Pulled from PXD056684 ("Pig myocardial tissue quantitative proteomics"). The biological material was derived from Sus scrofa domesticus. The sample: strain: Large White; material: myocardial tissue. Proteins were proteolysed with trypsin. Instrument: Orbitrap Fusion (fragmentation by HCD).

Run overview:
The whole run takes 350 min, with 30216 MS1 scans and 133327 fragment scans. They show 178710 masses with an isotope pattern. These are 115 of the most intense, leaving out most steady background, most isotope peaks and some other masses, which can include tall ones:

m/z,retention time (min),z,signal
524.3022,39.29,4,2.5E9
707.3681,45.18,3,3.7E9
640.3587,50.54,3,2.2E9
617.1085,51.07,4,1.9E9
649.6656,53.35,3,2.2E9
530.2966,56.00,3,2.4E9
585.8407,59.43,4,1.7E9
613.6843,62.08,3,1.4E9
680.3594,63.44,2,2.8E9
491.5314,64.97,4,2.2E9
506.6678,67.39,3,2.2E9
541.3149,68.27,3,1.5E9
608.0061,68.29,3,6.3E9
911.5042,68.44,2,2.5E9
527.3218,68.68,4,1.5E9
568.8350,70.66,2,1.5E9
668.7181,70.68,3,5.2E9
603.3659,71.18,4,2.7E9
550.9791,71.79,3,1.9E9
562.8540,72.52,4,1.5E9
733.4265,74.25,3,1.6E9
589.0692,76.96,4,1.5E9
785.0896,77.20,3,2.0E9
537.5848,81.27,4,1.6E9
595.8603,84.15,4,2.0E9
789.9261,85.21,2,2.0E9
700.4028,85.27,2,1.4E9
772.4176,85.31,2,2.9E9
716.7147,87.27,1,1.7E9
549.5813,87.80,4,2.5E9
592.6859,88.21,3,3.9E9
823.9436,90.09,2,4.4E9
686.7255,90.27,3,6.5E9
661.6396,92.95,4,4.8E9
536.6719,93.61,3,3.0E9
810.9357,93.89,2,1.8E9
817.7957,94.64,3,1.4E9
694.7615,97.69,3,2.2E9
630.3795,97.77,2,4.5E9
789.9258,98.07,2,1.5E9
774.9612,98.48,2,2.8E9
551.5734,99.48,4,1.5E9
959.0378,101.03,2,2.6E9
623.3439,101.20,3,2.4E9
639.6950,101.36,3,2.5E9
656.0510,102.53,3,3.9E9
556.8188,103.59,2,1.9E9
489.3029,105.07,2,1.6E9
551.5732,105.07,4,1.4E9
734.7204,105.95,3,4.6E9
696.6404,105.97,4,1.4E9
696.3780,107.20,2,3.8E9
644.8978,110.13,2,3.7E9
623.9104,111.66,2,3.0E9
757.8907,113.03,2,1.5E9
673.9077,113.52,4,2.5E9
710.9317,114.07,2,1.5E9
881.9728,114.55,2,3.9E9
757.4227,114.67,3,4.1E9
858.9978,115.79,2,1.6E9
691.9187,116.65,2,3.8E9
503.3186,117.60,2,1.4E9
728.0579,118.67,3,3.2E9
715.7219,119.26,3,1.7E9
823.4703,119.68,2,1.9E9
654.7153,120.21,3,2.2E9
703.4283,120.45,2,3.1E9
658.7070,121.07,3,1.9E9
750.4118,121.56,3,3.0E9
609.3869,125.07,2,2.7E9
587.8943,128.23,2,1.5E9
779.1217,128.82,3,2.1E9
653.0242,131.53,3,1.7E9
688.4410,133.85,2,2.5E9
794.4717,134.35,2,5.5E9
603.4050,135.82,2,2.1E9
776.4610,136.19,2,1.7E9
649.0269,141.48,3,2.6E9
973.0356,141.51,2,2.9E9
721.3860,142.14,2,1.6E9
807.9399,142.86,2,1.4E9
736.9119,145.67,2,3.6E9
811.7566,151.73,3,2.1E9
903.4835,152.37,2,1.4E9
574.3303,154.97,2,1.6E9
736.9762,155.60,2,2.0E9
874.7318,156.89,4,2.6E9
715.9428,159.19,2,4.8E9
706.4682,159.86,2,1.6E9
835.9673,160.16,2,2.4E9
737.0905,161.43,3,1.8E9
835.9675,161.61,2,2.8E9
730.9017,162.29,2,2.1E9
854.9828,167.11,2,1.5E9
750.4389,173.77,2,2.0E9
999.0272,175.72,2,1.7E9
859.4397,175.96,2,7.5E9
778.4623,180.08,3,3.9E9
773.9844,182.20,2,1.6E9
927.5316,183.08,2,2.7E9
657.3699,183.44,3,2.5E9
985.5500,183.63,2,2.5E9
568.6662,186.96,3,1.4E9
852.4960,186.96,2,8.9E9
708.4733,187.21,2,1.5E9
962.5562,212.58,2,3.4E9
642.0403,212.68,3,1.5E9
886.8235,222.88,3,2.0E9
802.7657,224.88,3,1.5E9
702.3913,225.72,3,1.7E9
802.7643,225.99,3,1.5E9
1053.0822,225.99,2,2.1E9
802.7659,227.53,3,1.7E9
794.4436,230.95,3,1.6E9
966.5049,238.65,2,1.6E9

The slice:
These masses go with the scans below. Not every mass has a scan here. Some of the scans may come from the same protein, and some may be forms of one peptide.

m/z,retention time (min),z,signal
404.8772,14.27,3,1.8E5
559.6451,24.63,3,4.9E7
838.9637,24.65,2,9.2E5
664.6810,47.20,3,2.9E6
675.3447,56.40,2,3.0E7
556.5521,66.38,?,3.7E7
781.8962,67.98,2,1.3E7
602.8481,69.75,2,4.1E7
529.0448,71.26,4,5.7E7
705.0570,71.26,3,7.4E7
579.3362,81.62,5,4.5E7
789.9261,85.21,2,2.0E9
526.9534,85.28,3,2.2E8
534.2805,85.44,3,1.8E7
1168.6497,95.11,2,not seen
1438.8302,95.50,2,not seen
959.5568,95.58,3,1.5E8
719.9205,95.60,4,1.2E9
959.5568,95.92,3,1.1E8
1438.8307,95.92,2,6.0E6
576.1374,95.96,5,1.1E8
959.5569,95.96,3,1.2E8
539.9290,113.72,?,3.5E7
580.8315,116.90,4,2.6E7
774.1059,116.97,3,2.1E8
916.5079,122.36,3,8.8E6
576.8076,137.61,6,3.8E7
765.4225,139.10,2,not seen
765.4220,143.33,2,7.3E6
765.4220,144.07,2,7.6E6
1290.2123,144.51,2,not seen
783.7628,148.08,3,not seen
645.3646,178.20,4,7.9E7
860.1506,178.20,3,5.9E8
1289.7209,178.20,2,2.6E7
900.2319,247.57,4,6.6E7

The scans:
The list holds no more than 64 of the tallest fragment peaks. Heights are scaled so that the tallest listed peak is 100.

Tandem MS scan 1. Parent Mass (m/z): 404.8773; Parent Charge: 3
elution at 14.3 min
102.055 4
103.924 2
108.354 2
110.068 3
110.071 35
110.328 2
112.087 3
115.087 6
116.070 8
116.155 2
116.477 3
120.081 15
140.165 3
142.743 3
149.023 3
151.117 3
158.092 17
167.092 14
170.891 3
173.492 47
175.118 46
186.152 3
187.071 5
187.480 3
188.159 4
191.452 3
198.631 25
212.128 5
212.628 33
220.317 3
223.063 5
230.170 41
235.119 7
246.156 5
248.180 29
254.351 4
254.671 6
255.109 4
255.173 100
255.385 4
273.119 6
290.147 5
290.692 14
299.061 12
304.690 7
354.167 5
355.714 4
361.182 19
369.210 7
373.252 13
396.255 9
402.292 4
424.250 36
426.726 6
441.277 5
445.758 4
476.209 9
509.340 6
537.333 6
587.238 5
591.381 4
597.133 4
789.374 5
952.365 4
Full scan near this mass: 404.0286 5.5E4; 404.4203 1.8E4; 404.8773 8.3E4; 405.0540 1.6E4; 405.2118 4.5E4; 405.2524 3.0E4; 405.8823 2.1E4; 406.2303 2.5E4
Leading candidate: [TMT6plex]-H[Carbamidomethyl]IAEDADR, probability 90%
What each peak is: 175.118 = y1 +R, 290.147 = y2 +D, 361.182 = y3 +A, 476.209 = y4 +D, 789.374 = y7 +IAE, 424.250 = b1 +[TMT6plex]-H[Carbamidomethyl], 212.628 = b1²⁺, 537.333 = b2 +I, 304.690 = b3²⁺ +A, 369.210 = b4²⁺ +E, 426.726 = b5²⁺ +D, 158.092 = y1-NH3, 273.119 = y2-NH3, 587.238 = y5-H2O, 396.255 = a1, 509.340 = a2, 102.055 = imm(E), 110.071 = imm(H), 112.087 = imm(R-NH3), 230.170 = whole tag

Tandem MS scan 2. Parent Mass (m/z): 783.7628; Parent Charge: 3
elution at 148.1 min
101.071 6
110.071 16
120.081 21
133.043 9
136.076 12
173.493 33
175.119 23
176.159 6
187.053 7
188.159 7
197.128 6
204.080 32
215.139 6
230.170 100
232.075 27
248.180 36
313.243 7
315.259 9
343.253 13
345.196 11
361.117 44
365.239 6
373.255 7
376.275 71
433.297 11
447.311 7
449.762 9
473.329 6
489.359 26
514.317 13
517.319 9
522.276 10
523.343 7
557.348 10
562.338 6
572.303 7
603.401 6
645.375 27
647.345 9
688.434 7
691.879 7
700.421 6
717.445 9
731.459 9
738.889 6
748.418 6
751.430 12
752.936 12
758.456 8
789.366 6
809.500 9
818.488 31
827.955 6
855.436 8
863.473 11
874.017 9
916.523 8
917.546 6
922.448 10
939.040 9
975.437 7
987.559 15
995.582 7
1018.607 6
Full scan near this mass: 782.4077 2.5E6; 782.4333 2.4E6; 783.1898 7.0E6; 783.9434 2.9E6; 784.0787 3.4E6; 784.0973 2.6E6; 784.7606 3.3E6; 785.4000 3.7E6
Leading candidate: C[Carbamidomethyl]AELEEELK[TMT6plex]TVTNNLK[TMT6plex], probability 99%
What each peak is: 376.275 = y1 +K[TMT6plex], 489.359 = y2 +L, 603.401 = y3 +N, 717.445 = y4 +N, 818.488 = y5 +T, 1018.607 = y7 +TV, 688.434 = y8²⁺ +K[TMT6plex], 809.500 = y10²⁺ +EL, 874.017 = y11²⁺ +E, 232.075 = b2 +C[Carbamidomethyl]A, 361.117 = b3 +E, 700.421 = y4-NH3, 922.448 = b14-NH3²⁺, 133.043 = a1, 204.080 = a2, 230.170 = whole tag

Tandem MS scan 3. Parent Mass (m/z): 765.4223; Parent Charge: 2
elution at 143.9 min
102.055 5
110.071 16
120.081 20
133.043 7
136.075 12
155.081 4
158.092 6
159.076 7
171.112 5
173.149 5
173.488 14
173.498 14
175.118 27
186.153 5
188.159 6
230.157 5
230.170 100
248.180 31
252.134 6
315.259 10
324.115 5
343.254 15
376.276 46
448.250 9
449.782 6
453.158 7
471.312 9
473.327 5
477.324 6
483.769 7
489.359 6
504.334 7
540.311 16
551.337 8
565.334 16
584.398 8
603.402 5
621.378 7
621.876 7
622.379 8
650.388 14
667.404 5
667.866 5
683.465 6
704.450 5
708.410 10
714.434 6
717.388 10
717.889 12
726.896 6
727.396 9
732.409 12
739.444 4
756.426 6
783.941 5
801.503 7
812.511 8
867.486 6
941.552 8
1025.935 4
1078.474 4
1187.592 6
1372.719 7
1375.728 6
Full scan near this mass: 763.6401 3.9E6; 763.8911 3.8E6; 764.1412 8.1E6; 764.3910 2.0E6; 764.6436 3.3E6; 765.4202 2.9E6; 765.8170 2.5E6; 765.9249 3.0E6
Leading candidate: [TMT6plex]-IQLVEEE[Carbamidomethyl]LDR, probability 50%; [TMT6plex]-IQLVEEELD[Carbamidomethyl]R, probability 20%
Too few site-determining ions to place the modification firmly.
What each peak is (top candidate): 175.118 = y1 +R, 1187.592 = y9, 343.254 = b1 +[TMT6plex]-I, 471.312 = b2 +Q, 584.398 = b3 +L, 683.465 = b4 +V, 812.511 = b5 +E, 941.552 = b6 +E, 158.092 = y1-NH3, 315.259 = a1, 102.055 = imm(E), 230.170 = whole tag

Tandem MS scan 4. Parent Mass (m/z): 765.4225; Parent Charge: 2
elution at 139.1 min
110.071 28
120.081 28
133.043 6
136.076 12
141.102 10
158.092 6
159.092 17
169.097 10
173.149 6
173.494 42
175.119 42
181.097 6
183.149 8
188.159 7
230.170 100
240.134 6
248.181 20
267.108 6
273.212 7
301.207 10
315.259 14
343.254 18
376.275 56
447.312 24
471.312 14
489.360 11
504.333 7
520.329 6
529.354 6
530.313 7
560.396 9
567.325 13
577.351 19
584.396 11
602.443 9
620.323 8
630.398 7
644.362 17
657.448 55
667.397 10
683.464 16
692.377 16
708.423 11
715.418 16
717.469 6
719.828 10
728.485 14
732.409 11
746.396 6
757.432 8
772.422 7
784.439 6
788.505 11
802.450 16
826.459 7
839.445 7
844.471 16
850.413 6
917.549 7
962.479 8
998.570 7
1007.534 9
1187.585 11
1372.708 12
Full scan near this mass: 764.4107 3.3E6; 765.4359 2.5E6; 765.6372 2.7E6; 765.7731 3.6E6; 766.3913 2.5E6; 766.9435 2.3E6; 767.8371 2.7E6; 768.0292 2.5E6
Leading candidate: [TMT6plex]-IQLVE[Carbamidomethyl]EELDR, probability 20%; [TMT6plex]-IQLVEE[Carbamidomethyl]ELDR, probability 20%
Too few site-determining ions to place the modification firmly.
What each peak is (top candidate): 175.119 = y1 +R, 1187.585 = y9, 343.254 = b1 +[TMT6plex]-I, 471.312 = b2 +Q, 584.396 = b3 +L, 683.464 = b4 +V, 998.570 = b6 +E[Carbamidomethyl]E, 158.092 = y1-NH3, 315.259 = a1, 230.170 = whole tag

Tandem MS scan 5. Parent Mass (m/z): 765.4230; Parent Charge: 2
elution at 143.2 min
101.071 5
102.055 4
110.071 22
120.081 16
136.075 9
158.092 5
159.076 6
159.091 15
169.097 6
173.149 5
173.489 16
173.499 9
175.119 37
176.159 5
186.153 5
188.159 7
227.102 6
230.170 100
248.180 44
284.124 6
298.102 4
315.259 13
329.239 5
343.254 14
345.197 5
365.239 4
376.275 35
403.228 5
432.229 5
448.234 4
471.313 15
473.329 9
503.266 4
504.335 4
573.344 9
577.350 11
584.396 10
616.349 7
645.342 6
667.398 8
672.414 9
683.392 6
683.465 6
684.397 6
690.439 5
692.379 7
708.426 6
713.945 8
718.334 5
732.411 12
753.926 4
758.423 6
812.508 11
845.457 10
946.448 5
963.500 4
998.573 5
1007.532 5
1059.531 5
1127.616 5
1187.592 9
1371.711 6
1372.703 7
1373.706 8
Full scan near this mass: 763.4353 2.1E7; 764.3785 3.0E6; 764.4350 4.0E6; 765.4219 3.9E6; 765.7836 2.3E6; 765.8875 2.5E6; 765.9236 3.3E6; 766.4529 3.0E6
Leading candidate: [TMT6plex]-IQLVEE[Carbamidomethyl]ELDR, probability 70%
What each peak is: 175.119 = y1 +R, 403.228 = y3 +LD, 718.334 = y5 +E[Carbamidomethyl]E, 946.448 = y7 +VE, 1059.531 = y8 +L, 1187.592 = y9 +Q, 343.254 = b1 +[TMT6plex]-I, 471.313 = b2 +Q, 584.396 = b3 +L, 683.465 = b4 +V, 812.508 = b5 +E, 998.573 = b6 +E[Carbamidomethyl], 1127.616 = b7 +E, 158.092 = y1-NH3, 315.259 = a1, 101.071 = imm(Q), 102.055 = imm(E), 230.170 = whole tag

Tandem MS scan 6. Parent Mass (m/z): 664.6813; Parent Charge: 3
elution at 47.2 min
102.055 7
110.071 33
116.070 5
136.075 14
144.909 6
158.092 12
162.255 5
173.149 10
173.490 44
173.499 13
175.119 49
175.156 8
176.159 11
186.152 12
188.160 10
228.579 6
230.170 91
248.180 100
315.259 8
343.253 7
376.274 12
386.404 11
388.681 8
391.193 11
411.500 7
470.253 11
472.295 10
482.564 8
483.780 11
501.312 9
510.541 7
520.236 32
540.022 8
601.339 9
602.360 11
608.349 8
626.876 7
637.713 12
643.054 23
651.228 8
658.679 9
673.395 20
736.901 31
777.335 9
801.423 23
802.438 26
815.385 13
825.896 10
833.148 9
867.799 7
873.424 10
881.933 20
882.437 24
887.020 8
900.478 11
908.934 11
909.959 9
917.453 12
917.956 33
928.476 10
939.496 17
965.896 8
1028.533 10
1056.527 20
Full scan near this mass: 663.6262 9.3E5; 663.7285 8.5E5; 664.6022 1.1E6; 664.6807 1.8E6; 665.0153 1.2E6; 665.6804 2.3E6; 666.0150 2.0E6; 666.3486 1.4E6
Leading candidate: [TMT6plex]-LEEAE[Carbamidomethyl]K[TMT6plex]AADESER, probability 70%
What each peak is: 175.119 = y1 +R, 391.193 = y3 +SE, 520.236 = y4 +E, 777.335 = y7 +AAD, 343.253 = b1 +[TMT6plex]-L, 472.295 = b2 +E, 601.339 = b3 +E, 608.349 = b6²⁺ +AE[Carbamidomethyl]K[TMT6plex], 736.901 = b9²⁺ +AAD, 801.423 = b10²⁺ +E, 158.092 = y1-NH3, 315.259 = a1, 658.679 = precursor-H2O³⁺, 102.055 = imm(E), 230.170 = whole tag

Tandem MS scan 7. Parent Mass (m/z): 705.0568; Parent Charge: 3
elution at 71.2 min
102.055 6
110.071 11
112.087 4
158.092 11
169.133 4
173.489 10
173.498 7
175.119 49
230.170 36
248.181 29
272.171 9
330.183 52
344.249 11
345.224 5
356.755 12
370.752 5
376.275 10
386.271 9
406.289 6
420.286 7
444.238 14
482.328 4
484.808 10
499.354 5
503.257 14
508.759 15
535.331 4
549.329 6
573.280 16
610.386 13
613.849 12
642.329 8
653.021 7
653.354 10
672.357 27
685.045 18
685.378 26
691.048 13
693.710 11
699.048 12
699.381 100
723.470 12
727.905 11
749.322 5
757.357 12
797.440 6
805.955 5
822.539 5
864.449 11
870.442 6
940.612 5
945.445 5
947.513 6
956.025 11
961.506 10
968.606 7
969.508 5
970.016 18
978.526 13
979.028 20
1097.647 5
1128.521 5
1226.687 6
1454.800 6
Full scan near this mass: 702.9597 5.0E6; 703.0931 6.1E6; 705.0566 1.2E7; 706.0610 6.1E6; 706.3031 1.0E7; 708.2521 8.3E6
Leading candidate: [TMT6plex]-RIQLVEEELDRAQER, probability 99%
What each peak is: 175.119 = y1 +R, 503.257 = y4 +AQE, 330.183 = y5²⁺ +R, 444.238 = y7²⁺ +LD, 508.759 = y8²⁺ +E, 573.280 = y9²⁺ +E, 864.449 = y14²⁺, 386.271 = b1 +[TMT6plex]-R, 499.354 = b2 +I, 370.752 = b4²⁺ +QL, 420.286 = b5²⁺ +V, 968.606 = b6 +E, 484.808 = b6²⁺, 1097.647 = b7 +E, 549.329 = b7²⁺, 1226.687 = b8 +E, 613.849 = b8²⁺, 1454.800 = b10 +LD, 727.905 = b10²⁺, 805.955 = b11²⁺ +R, 970.016 = b14²⁺ +AQE, 158.092 = y1-NH3, 642.329 = y5-NH3, 757.357 = y6-NH3, 870.442 = y7-NH3, 1128.521 = y9-NH3, 482.328 = b2-NH3, 610.386 = b3-NH3, 723.470 = b4-NH3, 822.539 = b5-NH3, 797.440 = b11-NH3²⁺, 961.506 = b14-NH3²⁺, 940.612 = a6, 699.048 = precursor-H2O³⁺, 699.381 = precursor-NH3³⁺, 102.055 = imm(E), 112.087 = imm(R-NH3), 230.170 = whole tag

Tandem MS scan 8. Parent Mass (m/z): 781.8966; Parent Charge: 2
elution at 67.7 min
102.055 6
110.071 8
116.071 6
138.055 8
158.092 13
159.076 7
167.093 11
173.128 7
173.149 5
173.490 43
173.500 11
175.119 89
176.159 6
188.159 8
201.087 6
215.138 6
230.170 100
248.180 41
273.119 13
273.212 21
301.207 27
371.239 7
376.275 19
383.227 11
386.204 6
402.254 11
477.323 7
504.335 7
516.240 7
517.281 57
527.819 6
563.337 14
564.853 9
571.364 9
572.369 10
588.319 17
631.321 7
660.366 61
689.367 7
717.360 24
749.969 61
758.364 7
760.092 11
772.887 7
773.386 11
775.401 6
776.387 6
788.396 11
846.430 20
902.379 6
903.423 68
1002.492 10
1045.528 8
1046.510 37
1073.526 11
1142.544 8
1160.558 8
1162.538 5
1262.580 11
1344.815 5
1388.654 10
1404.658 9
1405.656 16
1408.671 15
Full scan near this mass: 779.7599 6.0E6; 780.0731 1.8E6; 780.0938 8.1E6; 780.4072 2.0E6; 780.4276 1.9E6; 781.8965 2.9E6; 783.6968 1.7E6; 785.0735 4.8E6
Leading candidate: [TMT6plex]-ATDAEADVASLN[Deamidated]R, probability 99%
What each peak is: 175.119 = y1 +R, 660.366 = y6, 846.430 = y8 +AD, 1046.510 = y10 +AE, 1262.580 = y12 +TD, 301.207 = b1 +[TMT6plex]-A, 402.254 = b2 +T, 517.281 = b3 +D, 588.319 = b4 +A, 717.360 = b5 +E, 788.396 = b6 +A, 903.423 = b7 +D, 1002.492 = b8 +V, 1073.526 = b9 +A, 1160.558 = b10 +S, 158.092 = y1-NH3, 273.119 = y2-NH3, 386.204 = y3-NH3, 758.364 = y7-NH3, 1142.544 = b10-H2O, 273.212 = a1, 689.367 = a5, 1045.528 = a9, 772.887 = precursor-H2O²⁺, 773.386 = precursor-NH3²⁺, 159.076 = int(AS), 201.087 = int(AE), 102.055 = imm(E), 230.170 = whole tag

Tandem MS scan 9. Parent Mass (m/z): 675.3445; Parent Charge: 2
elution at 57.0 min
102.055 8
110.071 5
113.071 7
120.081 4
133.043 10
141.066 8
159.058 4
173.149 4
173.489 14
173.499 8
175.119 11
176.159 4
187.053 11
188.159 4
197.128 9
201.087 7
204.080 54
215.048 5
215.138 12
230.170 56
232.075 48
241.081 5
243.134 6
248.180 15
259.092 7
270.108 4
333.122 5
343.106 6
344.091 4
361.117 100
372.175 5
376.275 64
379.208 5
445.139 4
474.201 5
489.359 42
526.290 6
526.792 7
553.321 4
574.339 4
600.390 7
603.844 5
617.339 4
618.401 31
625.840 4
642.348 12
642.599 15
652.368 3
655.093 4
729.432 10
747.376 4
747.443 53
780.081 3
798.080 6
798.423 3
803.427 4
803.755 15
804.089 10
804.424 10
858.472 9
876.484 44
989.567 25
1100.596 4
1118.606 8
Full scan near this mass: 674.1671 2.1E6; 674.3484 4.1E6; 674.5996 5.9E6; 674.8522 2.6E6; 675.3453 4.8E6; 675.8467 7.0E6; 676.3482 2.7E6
Relative to scan 2, this peptide measures about 999.59 Da lighter. Shared peaks include scan 2's b2, b3, y1 and y2.
Leading candidate: C[Carbamidomethyl]AELEEELK[TMT6plex], probability 99%
What each peak is: 376.275 = y1 +K[TMT6plex], 489.359 = y2 +L, 618.401 = y3 +E, 747.443 = y4 +E, 876.484 = y5 +E, 989.567 = y6 +L, 1118.606 = y7 +E, 232.075 = b2 +C[Carbamidomethyl]A, 361.117 = b3 +E, 474.201 = b4 +L, 600.390 = y3-H2O, 729.432 = y4-H2O, 858.472 = y5-H2O, 1100.596 = y7-H2O, 343.106 = b3-H2O, 133.043 = a1, 204.080 = a2, 333.122 = a3, 201.087 = int(AE), 215.138 = int(EL-CO), 241.081 = int(EE-H2O), 243.134 = int(EL), 259.092 = int(EE), 372.175 = int(ELE), 102.055 = imm(E), 230.170 = whole tag

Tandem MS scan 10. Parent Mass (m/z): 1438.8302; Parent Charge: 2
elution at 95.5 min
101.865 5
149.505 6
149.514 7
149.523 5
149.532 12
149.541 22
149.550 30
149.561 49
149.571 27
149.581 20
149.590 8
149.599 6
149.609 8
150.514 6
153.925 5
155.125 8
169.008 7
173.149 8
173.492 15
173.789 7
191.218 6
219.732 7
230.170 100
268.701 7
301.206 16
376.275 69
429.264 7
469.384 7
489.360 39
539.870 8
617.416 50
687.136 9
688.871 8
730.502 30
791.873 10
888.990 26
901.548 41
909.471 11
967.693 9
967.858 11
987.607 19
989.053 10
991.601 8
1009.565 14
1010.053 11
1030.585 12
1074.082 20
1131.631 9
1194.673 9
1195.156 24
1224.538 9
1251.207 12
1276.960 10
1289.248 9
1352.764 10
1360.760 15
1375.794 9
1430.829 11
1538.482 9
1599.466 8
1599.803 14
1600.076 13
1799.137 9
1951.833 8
Leading candidate: [TMT6plex]-AQK[TMT6plex]DEEK[TMT6plex]MEIQEIQLK[TMT6plex], probability 99%
What each peak is: 376.275 = y1 +K[TMT6plex], 489.360 = y2 +L, 617.416 = y3 +Q, 730.502 = y4 +I, 987.607 = y6 +QE, 1360.760 = y9 +MEI, 301.206 = b1 +[TMT6plex]-A, 429.264 = b2 +Q, 901.548 = b4 +K[TMT6plex]D, 1030.585 = b5 +E, 888.990 = b9²⁺, 1009.565 = b11²⁺ +IQ, 1074.082 = b12²⁺ +E, 1251.207 = b15²⁺ +IQL, 230.170 = whole tag

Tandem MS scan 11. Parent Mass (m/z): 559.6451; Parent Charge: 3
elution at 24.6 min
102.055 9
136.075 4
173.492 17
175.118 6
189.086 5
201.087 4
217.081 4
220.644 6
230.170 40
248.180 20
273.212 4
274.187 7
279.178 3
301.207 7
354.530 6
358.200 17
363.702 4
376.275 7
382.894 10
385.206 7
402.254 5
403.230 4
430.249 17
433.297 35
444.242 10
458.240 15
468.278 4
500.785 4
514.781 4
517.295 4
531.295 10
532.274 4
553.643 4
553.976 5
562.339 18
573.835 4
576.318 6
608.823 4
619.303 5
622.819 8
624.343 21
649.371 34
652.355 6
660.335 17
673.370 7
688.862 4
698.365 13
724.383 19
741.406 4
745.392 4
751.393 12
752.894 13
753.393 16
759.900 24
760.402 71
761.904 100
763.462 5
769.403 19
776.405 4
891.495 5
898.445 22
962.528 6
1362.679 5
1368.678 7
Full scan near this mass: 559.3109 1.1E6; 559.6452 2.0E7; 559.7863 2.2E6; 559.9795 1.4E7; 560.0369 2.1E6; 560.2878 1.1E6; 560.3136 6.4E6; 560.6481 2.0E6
Leading candidate: [TMT6plex]-AEERAELSEGK[TMT6plex], probability 99%
What each peak is: 376.275 = y1 +K[TMT6plex], 433.297 = y2 +G, 562.339 = y3 +E, 649.371 = y4 +S, 891.495 = y6 +EL, 962.528 = y7 +A, 624.343 = y9²⁺ +ER, 688.862 = y10²⁺ +E, 301.207 = b1 +[TMT6plex]-A, 430.249 = b2 +E, 358.200 = b4²⁺ +ER, 458.240 = b6²⁺ +AE, 514.781 = b7²⁺ +L, 622.819 = b9²⁺ +SE, 698.365 = b4-NH3, 769.403 = b5-NH3, 385.206 = b5-NH3²⁺, 898.445 = b6-NH3, 273.212 = a1, 402.254 = a2, 531.295 = a3, 553.643 = precursor-H2O³⁺, 102.055 = imm(E), 230.170 = whole tag, 553.976 = precursor-H2O³⁺ isotope

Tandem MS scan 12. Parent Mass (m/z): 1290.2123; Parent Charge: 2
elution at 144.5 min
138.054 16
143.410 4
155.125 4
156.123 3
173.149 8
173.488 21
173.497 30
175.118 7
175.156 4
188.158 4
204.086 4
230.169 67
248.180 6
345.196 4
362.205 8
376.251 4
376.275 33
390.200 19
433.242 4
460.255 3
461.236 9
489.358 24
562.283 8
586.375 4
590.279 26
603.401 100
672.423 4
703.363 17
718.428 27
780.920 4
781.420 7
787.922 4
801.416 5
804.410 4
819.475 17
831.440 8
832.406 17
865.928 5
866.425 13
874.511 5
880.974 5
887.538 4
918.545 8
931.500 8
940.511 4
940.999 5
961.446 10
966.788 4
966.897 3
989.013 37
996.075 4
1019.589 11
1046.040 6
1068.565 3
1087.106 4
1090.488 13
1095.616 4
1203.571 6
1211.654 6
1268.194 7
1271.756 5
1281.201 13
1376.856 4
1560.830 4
Against scan 2, this peptide measures about 230.14 Da heavier. Shared peaks include scan 2's y1, y2 and y3.
Leading candidate: [TMT6plex]-C[Carbamidomethyl]AELEEELK[TMT6plex]TVTN[Deamidated]NLK[TMT6plex], probability 99%
What each peak is: 376.275 = y1 +K[TMT6plex], 489.358 = y2 +L, 603.401 = y3 +N, 718.428 = y4 +N[Deamidated], 819.475 = y5 +T, 918.545 = y6 +V, 1019.589 = y7 +T, 1376.856 = y8 +K[TMT6plex], 874.511 = y11²⁺ +EEL, 1095.616 = y15²⁺, 390.200 = b1 +[TMT6plex]-C[Carbamidomethyl], 461.236 = b2 +A, 590.279 = b3 +E, 703.363 = b4 +L, 832.406 = b5 +E, 961.446 = b6 +E, 1090.488 = b7 +E, 1203.571 = b8 +L, 1560.830 = b9 +K[TMT6plex], 780.920 = b9²⁺, 831.440 = b10²⁺ +T, 880.974 = b11²⁺ +V, 931.500 = b12²⁺ +T, 989.013 = b13²⁺ +N[Deamidated], 1046.040 = b14²⁺ +N, 586.375 = y3-NH3, 1087.106 = y15-NH3²⁺, 362.205 = a1, 433.242 = a2, 562.283 = a3, 804.410 = a5, 1281.201 = precursor-H2O²⁺, 230.169 = whole tag, 781.420 = b9²⁺ isotope

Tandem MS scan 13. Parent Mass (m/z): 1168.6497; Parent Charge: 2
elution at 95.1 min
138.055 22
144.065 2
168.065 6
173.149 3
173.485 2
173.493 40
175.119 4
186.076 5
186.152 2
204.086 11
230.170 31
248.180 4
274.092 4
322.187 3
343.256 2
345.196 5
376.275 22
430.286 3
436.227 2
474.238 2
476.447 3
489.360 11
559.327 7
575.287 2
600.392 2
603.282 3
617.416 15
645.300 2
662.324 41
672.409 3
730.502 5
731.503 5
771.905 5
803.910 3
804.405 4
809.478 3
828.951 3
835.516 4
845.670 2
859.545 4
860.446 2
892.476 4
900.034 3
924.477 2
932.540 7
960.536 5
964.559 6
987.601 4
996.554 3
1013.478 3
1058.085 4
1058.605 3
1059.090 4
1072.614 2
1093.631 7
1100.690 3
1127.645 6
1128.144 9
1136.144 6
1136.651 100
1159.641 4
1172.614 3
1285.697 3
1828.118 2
Leading candidate: [TMT6plex]-DEEK[TMT6plex]M[Oxidation]ELQEIQLK[TMT6plex], probability 50%; [TMT6plex]-DEEK[TMT6plex]M[Oxidation]EIQEIQLK[TMT6plex], probability 50%
The sequence fits with Ile and with Leu.
What each peak is (top candidate): 376.275 = y1 +K[TMT6plex], 489.360 = y2 +L, 617.416 = y3 +Q, 730.502 = y4 +I, 859.545 = y5 +E, 987.601 = y6 +Q, 1100.690 = y7 +L, 996.554 = y12²⁺, 345.196 = b1 +[TMT6plex]-D, 474.238 = b2 +E, 603.282 = b3 +E, 960.536 = b4 +K[TMT6plex], 803.910 = b9²⁺, 860.446 = b10²⁺ +I, 924.477 = b11²⁺ +Q, 600.392 = y3-NH3, 964.559 = y12-CH4SO²⁺, 1172.614 = b6-CH4SO, 1285.697 = b7-CH4SO, 575.287 = a3, 932.540 = a4, 1136.651 = precursor-CH4SO²⁺, 1159.641 = precursor-H2O²⁺, 230.170 = whole tag, 804.405 = b9²⁺ isotope
Looks chimeric with: [TMT6plex]-LSELHC[Carbamidomethyl]DQLHVDPENFR, 2+, precursor 1169.58. Ions: 175.119 = y1, 322.187 = y2, 430.286 = b2, 436.227 = y3, 559.327 = b3, 662.324 = y5, 672.409 = b4, 1013.478 = y8

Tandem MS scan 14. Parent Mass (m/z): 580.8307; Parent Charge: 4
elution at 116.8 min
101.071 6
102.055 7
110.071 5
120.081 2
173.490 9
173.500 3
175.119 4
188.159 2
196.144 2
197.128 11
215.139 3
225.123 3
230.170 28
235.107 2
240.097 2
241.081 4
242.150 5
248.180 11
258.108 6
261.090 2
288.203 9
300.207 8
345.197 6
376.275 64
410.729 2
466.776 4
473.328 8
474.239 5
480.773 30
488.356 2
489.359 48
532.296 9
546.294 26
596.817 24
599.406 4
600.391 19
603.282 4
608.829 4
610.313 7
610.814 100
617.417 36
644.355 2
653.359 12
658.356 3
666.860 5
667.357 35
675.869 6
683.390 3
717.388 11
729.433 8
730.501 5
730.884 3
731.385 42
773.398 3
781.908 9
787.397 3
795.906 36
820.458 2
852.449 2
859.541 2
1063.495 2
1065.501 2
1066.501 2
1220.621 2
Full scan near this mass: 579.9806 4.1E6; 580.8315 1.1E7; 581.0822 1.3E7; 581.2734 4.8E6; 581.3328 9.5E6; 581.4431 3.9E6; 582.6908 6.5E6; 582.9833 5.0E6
Leading candidate: [TMT6plex]-DEEK[TMT6plex]MELQEIQLK[TMT6plex], probability 50%; [TMT6plex]-DEEK[TMT6plex]MEIQEIQLK[TMT6plex], probability 50%
The sequence fits with Ile and with Leu.
What each peak is (top candidate): 376.275 = y1 +K[TMT6plex], 489.359 = y2 +L, 617.417 = y3 +Q, 730.501 = y4 +I, 859.541 = y5 +E, 345.197 = b1 +[TMT6plex]-D, 474.239 = b2 +E, 603.282 = b3 +E, 480.773 = b4²⁺ +K[TMT6plex], 546.294 = b5²⁺ +M, 1220.621 = b6 +E, 610.814 = b6²⁺, 667.357 = b7²⁺ +L, 731.385 = b8²⁺ +Q, 795.906 = b9²⁺ +E, 852.449 = b10²⁺ +I, 599.406 = y3-H2O, 600.391 = y3-NH3, 658.356 = b7-H2O²⁺, 787.397 = b9-NH3²⁺, 240.097 = int(QE-H2O), 242.150 = int(LQ), 258.108 = int(QE), 261.090 = int(ME), 101.071 = imm(Q), 102.055 = imm(E), 230.170 = whole tag

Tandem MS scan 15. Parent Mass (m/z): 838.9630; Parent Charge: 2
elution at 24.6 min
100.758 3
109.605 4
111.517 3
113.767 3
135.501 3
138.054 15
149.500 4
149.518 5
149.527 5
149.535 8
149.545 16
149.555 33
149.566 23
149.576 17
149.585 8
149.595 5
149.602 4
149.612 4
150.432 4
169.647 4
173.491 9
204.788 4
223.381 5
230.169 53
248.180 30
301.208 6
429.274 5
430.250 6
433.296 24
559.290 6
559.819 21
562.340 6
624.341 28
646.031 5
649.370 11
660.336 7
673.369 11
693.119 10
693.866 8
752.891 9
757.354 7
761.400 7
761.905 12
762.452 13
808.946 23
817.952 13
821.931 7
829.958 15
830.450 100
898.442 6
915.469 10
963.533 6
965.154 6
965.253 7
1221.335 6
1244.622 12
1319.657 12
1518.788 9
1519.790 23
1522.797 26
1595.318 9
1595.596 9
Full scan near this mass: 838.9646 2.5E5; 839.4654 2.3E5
Same neutral mass as scan 11, in a different charge state and at about the same time. Recurring here: scan 11's b1, b2, y2, y3, y4 and y9²⁺.
Leading candidate: [TMT6plex]-AEERAELSEGK[TMT6plex], probability 99%
What each peak is: 433.296 = y2 +GK[TMT6plex], 562.340 = y3 +E, 649.370 = y4 +S, 762.452 = y5 +L, 559.819 = y8²⁺ +RAE, 624.341 = y9²⁺ +E, 301.208 = b1 +[TMT6plex]-A, 430.250 = b2 +E, 559.290 = b3 +E, 915.469 = b6 +RAE, 1244.622 = b9 +LSE, 898.442 = b6-NH3, 829.958 = precursor-H2O²⁺, 830.450 = precursor-NH3²⁺, 230.169 = whole tag

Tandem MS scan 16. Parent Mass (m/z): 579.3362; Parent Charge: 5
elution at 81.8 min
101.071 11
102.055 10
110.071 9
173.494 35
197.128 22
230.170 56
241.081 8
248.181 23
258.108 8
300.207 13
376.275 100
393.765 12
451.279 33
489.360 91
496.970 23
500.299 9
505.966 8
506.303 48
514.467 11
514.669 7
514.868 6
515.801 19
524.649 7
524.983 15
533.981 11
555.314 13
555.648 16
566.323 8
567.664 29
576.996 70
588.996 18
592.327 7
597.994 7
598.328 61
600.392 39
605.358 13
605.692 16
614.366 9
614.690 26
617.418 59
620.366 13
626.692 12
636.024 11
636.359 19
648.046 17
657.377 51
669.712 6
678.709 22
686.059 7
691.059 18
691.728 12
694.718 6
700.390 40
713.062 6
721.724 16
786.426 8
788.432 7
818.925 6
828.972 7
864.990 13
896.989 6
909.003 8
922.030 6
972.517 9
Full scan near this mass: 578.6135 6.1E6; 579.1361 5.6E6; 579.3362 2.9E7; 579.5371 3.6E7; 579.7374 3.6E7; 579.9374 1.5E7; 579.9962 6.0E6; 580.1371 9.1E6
Relative to scan 10, this peptide measures about 16.00 Da heavier. Shared peaks include that scan's y1, y2 and y3. Moved by the same mass, divided by the ion's charge: that scan's b9²⁺ to 896.989.
Leading candidate: [TMT6plex]-AQK[TMT6plex]DEEK[TMT6plex]M[Oxidation]EIQEIQLK[TMT6plex], probability 99%
What each peak is: 376.275 = y1 +K[TMT6plex], 489.360 = y2 +L, 617.418 = y3 +Q, 393.765 = b3²⁺ +[TMT6plex]-AQK[TMT6plex], 451.279 = b4²⁺ +D, 515.801 = b5²⁺ +E, 506.303 = b7³⁺ +EK[TMT6plex], 555.314 = b8³⁺ +M[Oxidation], 896.989 = b9²⁺ +E, 598.328 = b9³⁺, 636.024 = b10³⁺ +I, 678.709 = b11³⁺ +Q, 721.724 = b12³⁺ +E, 600.392 = y3-NH3, 258.108 = int(QE), 101.071 = imm(Q), 102.055 = imm(E), 230.170 = whole tag, 555.648 = b8³⁺ isotope, 636.359 = b10³⁺ isotope

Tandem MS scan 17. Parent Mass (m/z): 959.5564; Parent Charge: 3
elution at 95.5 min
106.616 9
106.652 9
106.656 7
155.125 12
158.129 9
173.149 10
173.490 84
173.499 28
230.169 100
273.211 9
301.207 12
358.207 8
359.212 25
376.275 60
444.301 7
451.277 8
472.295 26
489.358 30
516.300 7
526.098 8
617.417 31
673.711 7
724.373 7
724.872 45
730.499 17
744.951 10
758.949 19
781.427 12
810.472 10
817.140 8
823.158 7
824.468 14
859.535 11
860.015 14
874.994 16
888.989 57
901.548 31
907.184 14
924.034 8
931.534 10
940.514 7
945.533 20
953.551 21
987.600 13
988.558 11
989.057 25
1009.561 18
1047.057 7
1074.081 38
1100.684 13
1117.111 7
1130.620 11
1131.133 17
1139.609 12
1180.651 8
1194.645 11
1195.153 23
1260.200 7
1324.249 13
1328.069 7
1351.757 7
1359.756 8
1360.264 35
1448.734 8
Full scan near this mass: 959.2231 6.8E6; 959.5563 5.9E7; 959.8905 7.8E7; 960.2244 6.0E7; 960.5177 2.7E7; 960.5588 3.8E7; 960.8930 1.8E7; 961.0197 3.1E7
Same neutral mass as scan 10, in a different charge state and at about the same time. Recurring here: scan 10's b9²⁺, b11²⁺, b12²⁺, y1, y2, y3, y4 and y6.
Leading candidate: [TMT6plex]-AQK[TMT6plex]DEEK[TMT6plex]MEIQEIQLK[TMT6plex], probability 99%
What each peak is: 376.275 = y1 +K[TMT6plex], 489.358 = y2 +L, 617.417 = y3 +Q, 730.499 = y4 +I, 859.535 = y5 +E, 987.600 = y6 +Q, 1100.684 = y7 +I, 924.034 = y11²⁺, 988.558 = y12²⁺ +E, 301.207 = b1 +[TMT6plex]-A, 901.548 = b4 +QK[TMT6plex]D, 451.277 = b4²⁺, 758.949 = b7²⁺ +EEK[TMT6plex], 824.468 = b8²⁺ +M, 888.989 = b9²⁺ +E, 945.533 = b10²⁺ +I, 1009.561 = b11²⁺ +Q, 1074.081 = b12²⁺ +E, 1130.620 = b13²⁺ +I, 1194.645 = b14²⁺ +Q, 273.211 = a1, 953.551 = precursor-H2O³⁺, 230.169 = whole tag, 989.057 = y12²⁺ isotope, 1195.153 = b14²⁺ isotope
Looks chimeric with: [TMT6plex]-ELPPDQAQYC[Carbamidomethyl]IK[TMT6plex], 2+, precursor 960.52. Ions: 472.295 = b2, 781.427 = b5, 940.514 = y5, 1139.609 = y7, 1448.734 = y10

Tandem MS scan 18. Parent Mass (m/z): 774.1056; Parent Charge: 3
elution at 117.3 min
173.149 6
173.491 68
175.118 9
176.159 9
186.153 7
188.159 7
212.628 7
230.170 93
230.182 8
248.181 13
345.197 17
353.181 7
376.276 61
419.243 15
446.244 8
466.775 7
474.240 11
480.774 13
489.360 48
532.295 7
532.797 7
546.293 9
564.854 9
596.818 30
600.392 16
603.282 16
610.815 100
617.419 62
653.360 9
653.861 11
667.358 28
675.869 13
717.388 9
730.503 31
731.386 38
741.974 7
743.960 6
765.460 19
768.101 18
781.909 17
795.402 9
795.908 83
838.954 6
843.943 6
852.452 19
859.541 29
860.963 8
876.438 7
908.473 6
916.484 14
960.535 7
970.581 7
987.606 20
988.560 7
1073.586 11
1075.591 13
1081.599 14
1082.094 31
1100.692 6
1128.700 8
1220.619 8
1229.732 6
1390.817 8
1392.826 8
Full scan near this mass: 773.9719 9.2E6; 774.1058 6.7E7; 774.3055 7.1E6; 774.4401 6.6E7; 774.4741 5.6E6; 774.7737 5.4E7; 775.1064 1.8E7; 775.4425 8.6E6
Leading candidate: [TMT6plex]-DEEK[TMT6plex]MELQEIQLK[TMT6plex], probability 50%; [TMT6plex]-DEEK[TMT6plex]MEIQEIQLK[TMT6plex], probability 50%
The sequence fits with Ile and with Leu.
What each peak is (top candidate): 376.276 = y1 +K[TMT6plex], 489.360 = y2 +L, 617.419 = y3 +Q, 730.503 = y4 +I, 859.541 = y5 +E, 987.606 = y6 +Q, 1100.692 = y7 +L, 1229.732 = y8 +E, 988.560 = y12²⁺, 345.197 = b1 +[TMT6plex]-D, 474.240 = b2 +E, 603.282 = b3 +E, 960.535 = b4 +K[TMT6plex], 480.774 = b4²⁺, 546.293 = b5²⁺ +M, 1220.619 = b6 +E, 610.815 = b6²⁺, 667.358 = b7²⁺ +L, 731.386 = b8²⁺ +Q, 795.908 = b9²⁺ +E, 852.452 = b10²⁺ +I, 916.484 = b11²⁺ +Q, 600.392 = y3-NH3, 970.581 = y6-NH3, 843.943 = b10-NH3²⁺, 446.244 = a2, 768.101 = precursor-H2O³⁺, 230.170 = whole tag

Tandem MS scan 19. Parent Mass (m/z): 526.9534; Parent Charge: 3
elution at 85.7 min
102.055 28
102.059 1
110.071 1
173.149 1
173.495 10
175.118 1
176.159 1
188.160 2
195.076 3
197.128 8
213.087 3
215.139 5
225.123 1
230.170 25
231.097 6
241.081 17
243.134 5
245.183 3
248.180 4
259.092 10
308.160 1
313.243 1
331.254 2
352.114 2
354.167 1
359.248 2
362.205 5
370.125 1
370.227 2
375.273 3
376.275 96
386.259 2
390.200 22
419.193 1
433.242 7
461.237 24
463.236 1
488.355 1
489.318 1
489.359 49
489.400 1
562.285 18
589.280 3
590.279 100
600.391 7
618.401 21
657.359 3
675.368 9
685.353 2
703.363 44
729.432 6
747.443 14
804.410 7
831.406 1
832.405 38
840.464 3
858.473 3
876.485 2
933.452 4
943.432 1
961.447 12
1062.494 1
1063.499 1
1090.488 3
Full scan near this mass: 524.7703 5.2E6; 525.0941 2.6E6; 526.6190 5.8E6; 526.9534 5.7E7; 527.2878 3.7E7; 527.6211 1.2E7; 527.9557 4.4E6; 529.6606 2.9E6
Against scan 9, the neutral mass is about 229.16 Da heavier. Shared peaks include scan 9's y1, y2, y3, y4 and y5. Shifted by that mass: scan 9's b2 to 461.237, b3 to 590.279, b4 to 703.363.
Leading candidate: [TMT6plex]-C[Carbamidomethyl]AELEEELK[TMT6plex], probability 99%
What each peak is: 376.275 = y1 +K[TMT6plex], 489.359 = y2 +L, 245.183 = y2²⁺, 618.401 = y3 +E, 747.443 = y4 +E, 876.485 = y5 +E, 390.200 = b1 +[TMT6plex]-C[Carbamidomethyl], 461.237 = b2 +A, 590.279 = b3 +E, 703.363 = b4 +L, 832.405 = b5 +E, 961.447 = b6 +E, 1090.488 = b7 +E, 359.248 = y1-NH3, 600.391 = y3-H2O, 729.432 = y4-H2O, 858.473 = y5-H2O, 685.353 = b4-H2O, 943.432 = b6-H2O, 362.205 = a1, 433.242 = a2, 562.285 = a3, 675.368 = a4, 804.410 = a5, 933.452 = a6, 1062.494 = a7, 215.139 = int(EL-CO), 225.123 = int(EL-H2O), 231.097 = int(EE-CO), 241.081 = int(EE-H2O), 243.134 = int(EL), 259.092 = int(EE), 102.055 = imm(E), 230.170 = whole tag, 1063.499 = a7 isotope

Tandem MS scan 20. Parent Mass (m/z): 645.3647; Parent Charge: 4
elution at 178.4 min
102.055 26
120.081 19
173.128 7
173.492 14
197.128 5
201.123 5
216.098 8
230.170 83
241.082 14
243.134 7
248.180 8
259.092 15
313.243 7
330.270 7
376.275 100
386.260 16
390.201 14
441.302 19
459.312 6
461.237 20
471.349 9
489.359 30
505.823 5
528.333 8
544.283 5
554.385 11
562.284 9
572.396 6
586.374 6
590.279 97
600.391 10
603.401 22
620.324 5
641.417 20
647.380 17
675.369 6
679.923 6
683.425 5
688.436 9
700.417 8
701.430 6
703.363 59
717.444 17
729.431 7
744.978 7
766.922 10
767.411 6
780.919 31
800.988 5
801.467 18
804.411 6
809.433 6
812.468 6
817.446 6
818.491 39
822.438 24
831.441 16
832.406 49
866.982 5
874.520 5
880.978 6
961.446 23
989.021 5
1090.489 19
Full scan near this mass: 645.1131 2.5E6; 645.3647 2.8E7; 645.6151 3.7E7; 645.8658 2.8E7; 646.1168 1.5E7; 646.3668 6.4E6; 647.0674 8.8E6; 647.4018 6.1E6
Compared with scan 2, this peptide measures about 229.16 Da heavier. Recurring here: scan 2's y1, y2, y3, y4, y5 and y8²⁺. Moved by the same mass: that scan's b2 to 461.237, b3 to 590.279.
Leading candidate: [TMT6plex]-C[Carbamidomethyl]AELEEELK[TMT6plex]TVTNNLK[TMT6plex], probability 99%
What each peak is: 376.275 = y1 +K[TMT6plex], 489.359 = y2 +L, 603.401 = y3 +N, 717.444 = y4 +N, 818.491 = y5 +T, 688.436 = y8²⁺ +K[TMT6plex]TV, 744.978 = y9²⁺ +L, 390.201 = b1 +[TMT6plex]-C[Carbamidomethyl], 461.237 = b2 +A, 590.279 = b3 +E, 703.363 = b4 +L, 832.406 = b5 +E, 961.446 = b6 +E, 1090.489 = b7 +E, 780.919 = b9²⁺ +LK[TMT6plex], 831.441 = b10²⁺ +T, 880.978 = b11²⁺ +V, 471.349 = y2-H2O, 586.374 = y3-NH3, 700.417 = y4-NH3, 801.467 = y5-NH3, 679.923 = y8-NH3²⁺, 800.988 = y10-NH3²⁺, 822.438 = b10-H2O²⁺, 562.284 = a3, 675.369 = a4, 804.411 = a5, 173.128 = int(TV-CO), 201.123 = int(TV), 216.098 = int(TN), 241.082 = int(EE-H2O), 243.134 = int(EL), 259.092 = int(EE), 441.302 = int(K[TMT6plex]T-H2O), 459.312 = int(K[TMT6plex]T), 554.385 = int(LK[TMT6plex]T-H2O), 572.396 = int(LK[TMT6plex]T), 600.391 = int(ELK[TMT6plex]), 729.431 = int(EELK[TMT6plex]), 102.055 = imm(E), 230.170 = whole tag

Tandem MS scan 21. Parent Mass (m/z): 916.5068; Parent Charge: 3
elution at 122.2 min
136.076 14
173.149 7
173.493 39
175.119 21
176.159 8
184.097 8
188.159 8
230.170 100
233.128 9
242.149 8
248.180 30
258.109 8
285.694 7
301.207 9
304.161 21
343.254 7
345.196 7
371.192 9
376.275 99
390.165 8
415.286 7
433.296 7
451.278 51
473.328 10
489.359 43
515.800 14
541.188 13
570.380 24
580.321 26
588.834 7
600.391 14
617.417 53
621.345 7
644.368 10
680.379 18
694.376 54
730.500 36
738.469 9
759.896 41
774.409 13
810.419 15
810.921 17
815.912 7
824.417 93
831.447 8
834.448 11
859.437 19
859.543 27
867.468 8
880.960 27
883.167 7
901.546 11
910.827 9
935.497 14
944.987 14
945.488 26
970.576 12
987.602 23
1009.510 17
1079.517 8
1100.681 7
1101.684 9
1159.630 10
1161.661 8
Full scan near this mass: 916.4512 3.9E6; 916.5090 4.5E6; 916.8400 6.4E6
Against scan 10, the neutral mass is about 129.15 Da lighter. The peaks in common include that scan's b1, b4, y1, y2, y3, y4 and y6. Shifted by that mass, divided by the ion's charge: that scan's b9²⁺ to 824.417, b11²⁺ to 944.987, b12²⁺ to 1009.510.
Leading candidate: [TMT6plex]-AQK[TMT6plex]DEEK[Succinyl]MEIQEIQLK[TMT6plex], probability 90%
What each peak is: 376.275 = y1 +K[TMT6plex], 489.359 = y2 +L, 617.417 = y3 +Q, 730.500 = y4 +I, 859.543 = y5 +E, 987.602 = y6 +Q, 1100.681 = y7 +I, 301.207 = b1 +[TMT6plex]-A, 901.546 = b4 +QK[TMT6plex]D, 451.278 = b4²⁺, 515.800 = b5²⁺ +E, 1159.630 = b6 +E, 580.321 = b6²⁺, 694.376 = b7²⁺ +K[Succinyl], 759.896 = b8²⁺ +M, 824.417 = b9²⁺ +E, 880.960 = b10²⁺ +I, 944.987 = b11²⁺ +Q, 1009.510 = b12²⁺ +E, 600.391 = y3-NH3, 970.576 = y6-NH3, 910.827 = precursor-NH3³⁺, 242.149 = int(IQ), 258.109 = int(QE), 371.192 = int(EIQ), 230.170 = whole tag, 945.488 = b11²⁺ isotope, 1101.684 = y7 isotope

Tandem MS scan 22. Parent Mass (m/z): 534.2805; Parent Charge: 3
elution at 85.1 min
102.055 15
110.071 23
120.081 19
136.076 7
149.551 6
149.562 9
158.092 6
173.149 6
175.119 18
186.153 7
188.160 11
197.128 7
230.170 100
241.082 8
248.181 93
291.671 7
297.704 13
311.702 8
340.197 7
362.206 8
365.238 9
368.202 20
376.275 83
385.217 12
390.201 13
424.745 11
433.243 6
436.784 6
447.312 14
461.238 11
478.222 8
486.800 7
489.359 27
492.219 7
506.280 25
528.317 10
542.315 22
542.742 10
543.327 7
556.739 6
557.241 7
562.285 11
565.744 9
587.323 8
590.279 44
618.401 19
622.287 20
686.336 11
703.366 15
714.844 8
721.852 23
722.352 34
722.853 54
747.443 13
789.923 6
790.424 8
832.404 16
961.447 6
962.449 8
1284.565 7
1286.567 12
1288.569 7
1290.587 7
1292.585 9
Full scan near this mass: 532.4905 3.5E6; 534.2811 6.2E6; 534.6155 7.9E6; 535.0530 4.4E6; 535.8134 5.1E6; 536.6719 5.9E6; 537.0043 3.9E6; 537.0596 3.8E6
Relative to scan 19, this peptide measures about 21.98 Da heavier. Recurring here: scan 19's b1, b2, b3, b4, b5, y1, y2 and y3.
Leading candidate: [TMT6plex]-C[Carbamidomethyl]AELEEELK[TMT6plex] + a sodium ion in place of a proton (+21.982 Da) (site open), probability 90%
What each peak is: 376.275 = y1 +K[TMT6plex], 489.359 = y2 +L, 618.401 = y3 +E, 385.217 = y4²⁺ +E[Cation:Na], 506.280 = y6²⁺ +LE, 390.201 = b1 +[TMT6plex]-C[Carbamidomethyl], 461.238 = b2 +A, 590.279 = b3 +E, 703.366 = b4 +L, 832.404 = b5 +E, 362.206 = a1, 433.243 = a2, 562.285 = a3, 102.055 = imm(E), 230.170 = whole tag

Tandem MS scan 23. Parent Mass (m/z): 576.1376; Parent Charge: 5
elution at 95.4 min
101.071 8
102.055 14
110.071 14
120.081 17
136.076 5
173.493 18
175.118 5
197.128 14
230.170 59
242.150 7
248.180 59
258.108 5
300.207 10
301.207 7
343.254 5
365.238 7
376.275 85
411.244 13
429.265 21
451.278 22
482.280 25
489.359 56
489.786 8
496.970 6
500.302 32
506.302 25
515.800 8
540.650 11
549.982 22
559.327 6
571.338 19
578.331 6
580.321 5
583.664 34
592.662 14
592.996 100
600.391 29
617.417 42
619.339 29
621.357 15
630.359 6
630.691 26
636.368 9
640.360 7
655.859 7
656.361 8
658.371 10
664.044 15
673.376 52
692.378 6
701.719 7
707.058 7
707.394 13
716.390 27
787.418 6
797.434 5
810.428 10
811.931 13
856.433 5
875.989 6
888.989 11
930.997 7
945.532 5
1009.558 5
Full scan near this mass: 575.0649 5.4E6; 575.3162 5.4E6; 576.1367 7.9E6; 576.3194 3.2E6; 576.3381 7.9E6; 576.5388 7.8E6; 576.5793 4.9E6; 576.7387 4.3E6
Same neutral mass as scan 17, at another charge and at about the same time. Recurring here: scan 17's b1, b4²⁺, b9²⁺, b10²⁺, b11²⁺, y1, y2 and y3.
Leading candidate: [TMT6plex]-AQK[TMT6plex]DEEK[TMT6plex]MEIQEIQLK[TMT6plex], probability 99%
What each peak is: 376.275 = y1 +K[TMT6plex], 489.359 = y2 +L, 617.417 = y3 +Q, 301.207 = b1 +[TMT6plex]-A, 429.265 = b2 +Q, 451.278 = b4²⁺ +K[TMT6plex]D, 515.800 = b5²⁺ +E, 580.321 = b6²⁺ +E, 506.302 = b7³⁺ +K[TMT6plex], 549.982 = b8³⁺ +M, 888.989 = b9²⁺ +E, 592.996 = b9³⁺, 945.532 = b10²⁺ +I, 630.691 = b10³⁺, 1009.558 = b11²⁺ +Q, 673.376 = b11³⁺, 716.390 = b12³⁺ +E, 600.391 = y3-NH3, 242.150 = int(IQ), 258.108 = int(QE), 101.071 = imm(Q), 102.055 = imm(E), 230.170 = whole tag

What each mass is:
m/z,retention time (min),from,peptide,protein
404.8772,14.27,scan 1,[TMT6plex]-H[Carbamidomethyl]IAEDADR,TPM1
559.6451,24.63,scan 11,[TMT6plex]-AEERAELSEGK[TMT6plex],TPM1
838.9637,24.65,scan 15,[TMT6plex]-AEERAELSEGK[TMT6plex],TPM1
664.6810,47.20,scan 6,[TMT6plex]-LEEAE[Carbamidomethyl]K[TMT6plex]AADESER (uncertain),"TPM1 (or a close relative), if the peptide is right"
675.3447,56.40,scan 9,C[Carbamidomethyl]AELEEELK[TMT6plex],TPM1
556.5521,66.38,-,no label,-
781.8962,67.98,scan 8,[TMT6plex]-ATDAEADVASLN[Deamidated]R,TPM1
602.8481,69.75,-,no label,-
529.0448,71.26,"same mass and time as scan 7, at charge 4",[TMT6plex]-RIQLVEEELDRAQER,TPM1 (or a close relative)
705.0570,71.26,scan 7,[TMT6plex]-RIQLVEEELDRAQER,TPM1 (or a close relative)
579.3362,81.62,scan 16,[TMT6plex]-AQK[TMT6plex]DEEK[TMT6plex]M[Oxidation]EIQEIQLK[TMT6plex],TPM1
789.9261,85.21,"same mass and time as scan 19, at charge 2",[TMT6plex]-C[Carbamidomethyl]AELEEELK[TMT6plex],TPM1
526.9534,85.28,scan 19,[TMT6plex]-C[Carbamidomethyl]AELEEELK[TMT6plex],TPM1
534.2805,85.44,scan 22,[TMT6plex]-C[Carbamidomethyl]AELEEELK[TMT6plex] + a sodium ion in place of a proton (+21.982 Da) (site open),TPM1
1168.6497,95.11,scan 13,[TMT6plex]-DEEK[TMT6plex]M[Oxidation]ELQEIQLK[TMT6plex] (I or L uncertain),TPM1 (or a close relative)
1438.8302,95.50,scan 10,[TMT6plex]-AQK[TMT6plex]DEEK[TMT6plex]MEIQEIQLK[TMT6plex],TPM1
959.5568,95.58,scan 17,[TMT6plex]-AQK[TMT6plex]DEEK[TMT6plex]MEIQEIQLK[TMT6plex],TPM1
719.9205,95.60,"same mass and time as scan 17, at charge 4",[TMT6plex]-AQK[TMT6plex]DEEK[TMT6plex]MEIQEIQLK[TMT6plex],TPM1
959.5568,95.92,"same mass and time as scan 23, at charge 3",[TMT6plex]-AQK[TMT6plex]DEEK[TMT6plex]MEIQEIQLK[TMT6plex],TPM1
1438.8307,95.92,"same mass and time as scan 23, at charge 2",[TMT6plex]-AQK[TMT6plex]DEEK[TMT6plex]MEIQEIQLK[TMT6plex],TPM1
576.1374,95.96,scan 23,[TMT6plex]-AQK[TMT6plex]DEEK[TMT6plex]MEIQEIQLK[TMT6plex],TPM1
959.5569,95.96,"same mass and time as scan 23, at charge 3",[TMT6plex]-AQK[TMT6plex]DEEK[TMT6plex]MEIQEIQLK[TMT6plex],TPM1
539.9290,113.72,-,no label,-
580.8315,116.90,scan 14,[TMT6plex]-DEEK[TMT6plex]MELQEIQLK[TMT6plex] (I or L uncertain),TPM1 (or a close relative)
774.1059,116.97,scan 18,[TMT6plex]-DEEK[TMT6plex]MELQEIQLK[TMT6plex] (I or L uncertain),TPM1 (or a close relative)
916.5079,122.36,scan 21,[TMT6plex]-AQK[TMT6plex]DEEK[Succinyl]MEIQEIQLK[TMT6plex],TPM1
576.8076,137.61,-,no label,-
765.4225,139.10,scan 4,[TMT6plex]-IQLVE[Carbamidomethyl]EELDR (only a guess),"TPM1 (or a close relative), if the peptide is right"
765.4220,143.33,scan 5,[TMT6plex]-IQLVEE[Carbamidomethyl]ELDR (uncertain),"TPM1 (or a close relative), if the peptide is right"
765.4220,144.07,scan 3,[TMT6plex]-IQLVEEE[Carbamidomethyl]LDR (uncertain),"TPM1 (or a close relative), if the peptide is right"
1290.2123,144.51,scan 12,[TMT6plex]-C[Carbamidomethyl]AELEEELK[TMT6plex]TVTN[Deamidated]NLK[TMT6plex],TPM1
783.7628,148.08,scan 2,C[Carbamidomethyl]AELEEELK[TMT6plex]TVTNNLK[TMT6plex],TPM1
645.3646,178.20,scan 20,[TMT6plex]-C[Carbamidomethyl]AELEEELK[TMT6plex]TVTNNLK[TMT6plex],TPM1
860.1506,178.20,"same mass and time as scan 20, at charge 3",[TMT6plex]-C[Carbamidomethyl]AELEEELK[TMT6plex]TVTNNLK[TMT6plex],TPM1
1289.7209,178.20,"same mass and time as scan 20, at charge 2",[TMT6plex]-C[Carbamidomethyl]AELEEELK[TMT6plex]TVTNNLK[TMT6plex],TPM1
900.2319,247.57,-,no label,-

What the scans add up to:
- Scans 1, 2, 7, 8, 9, 10, 11, 12, 13, 14, 15, 16, 17, 18, 19, 20, 21, 22 and 23: 8 peptides of Tropomyosin alpha-1 chain (TPM1, P42639). These scans cover residues 78-105, 134-149, 153-160 and 179-205 of its 284 residues. 2 of the peptides could also come from a close relative. Scans 3, 4, 5 and 6 may belong here too.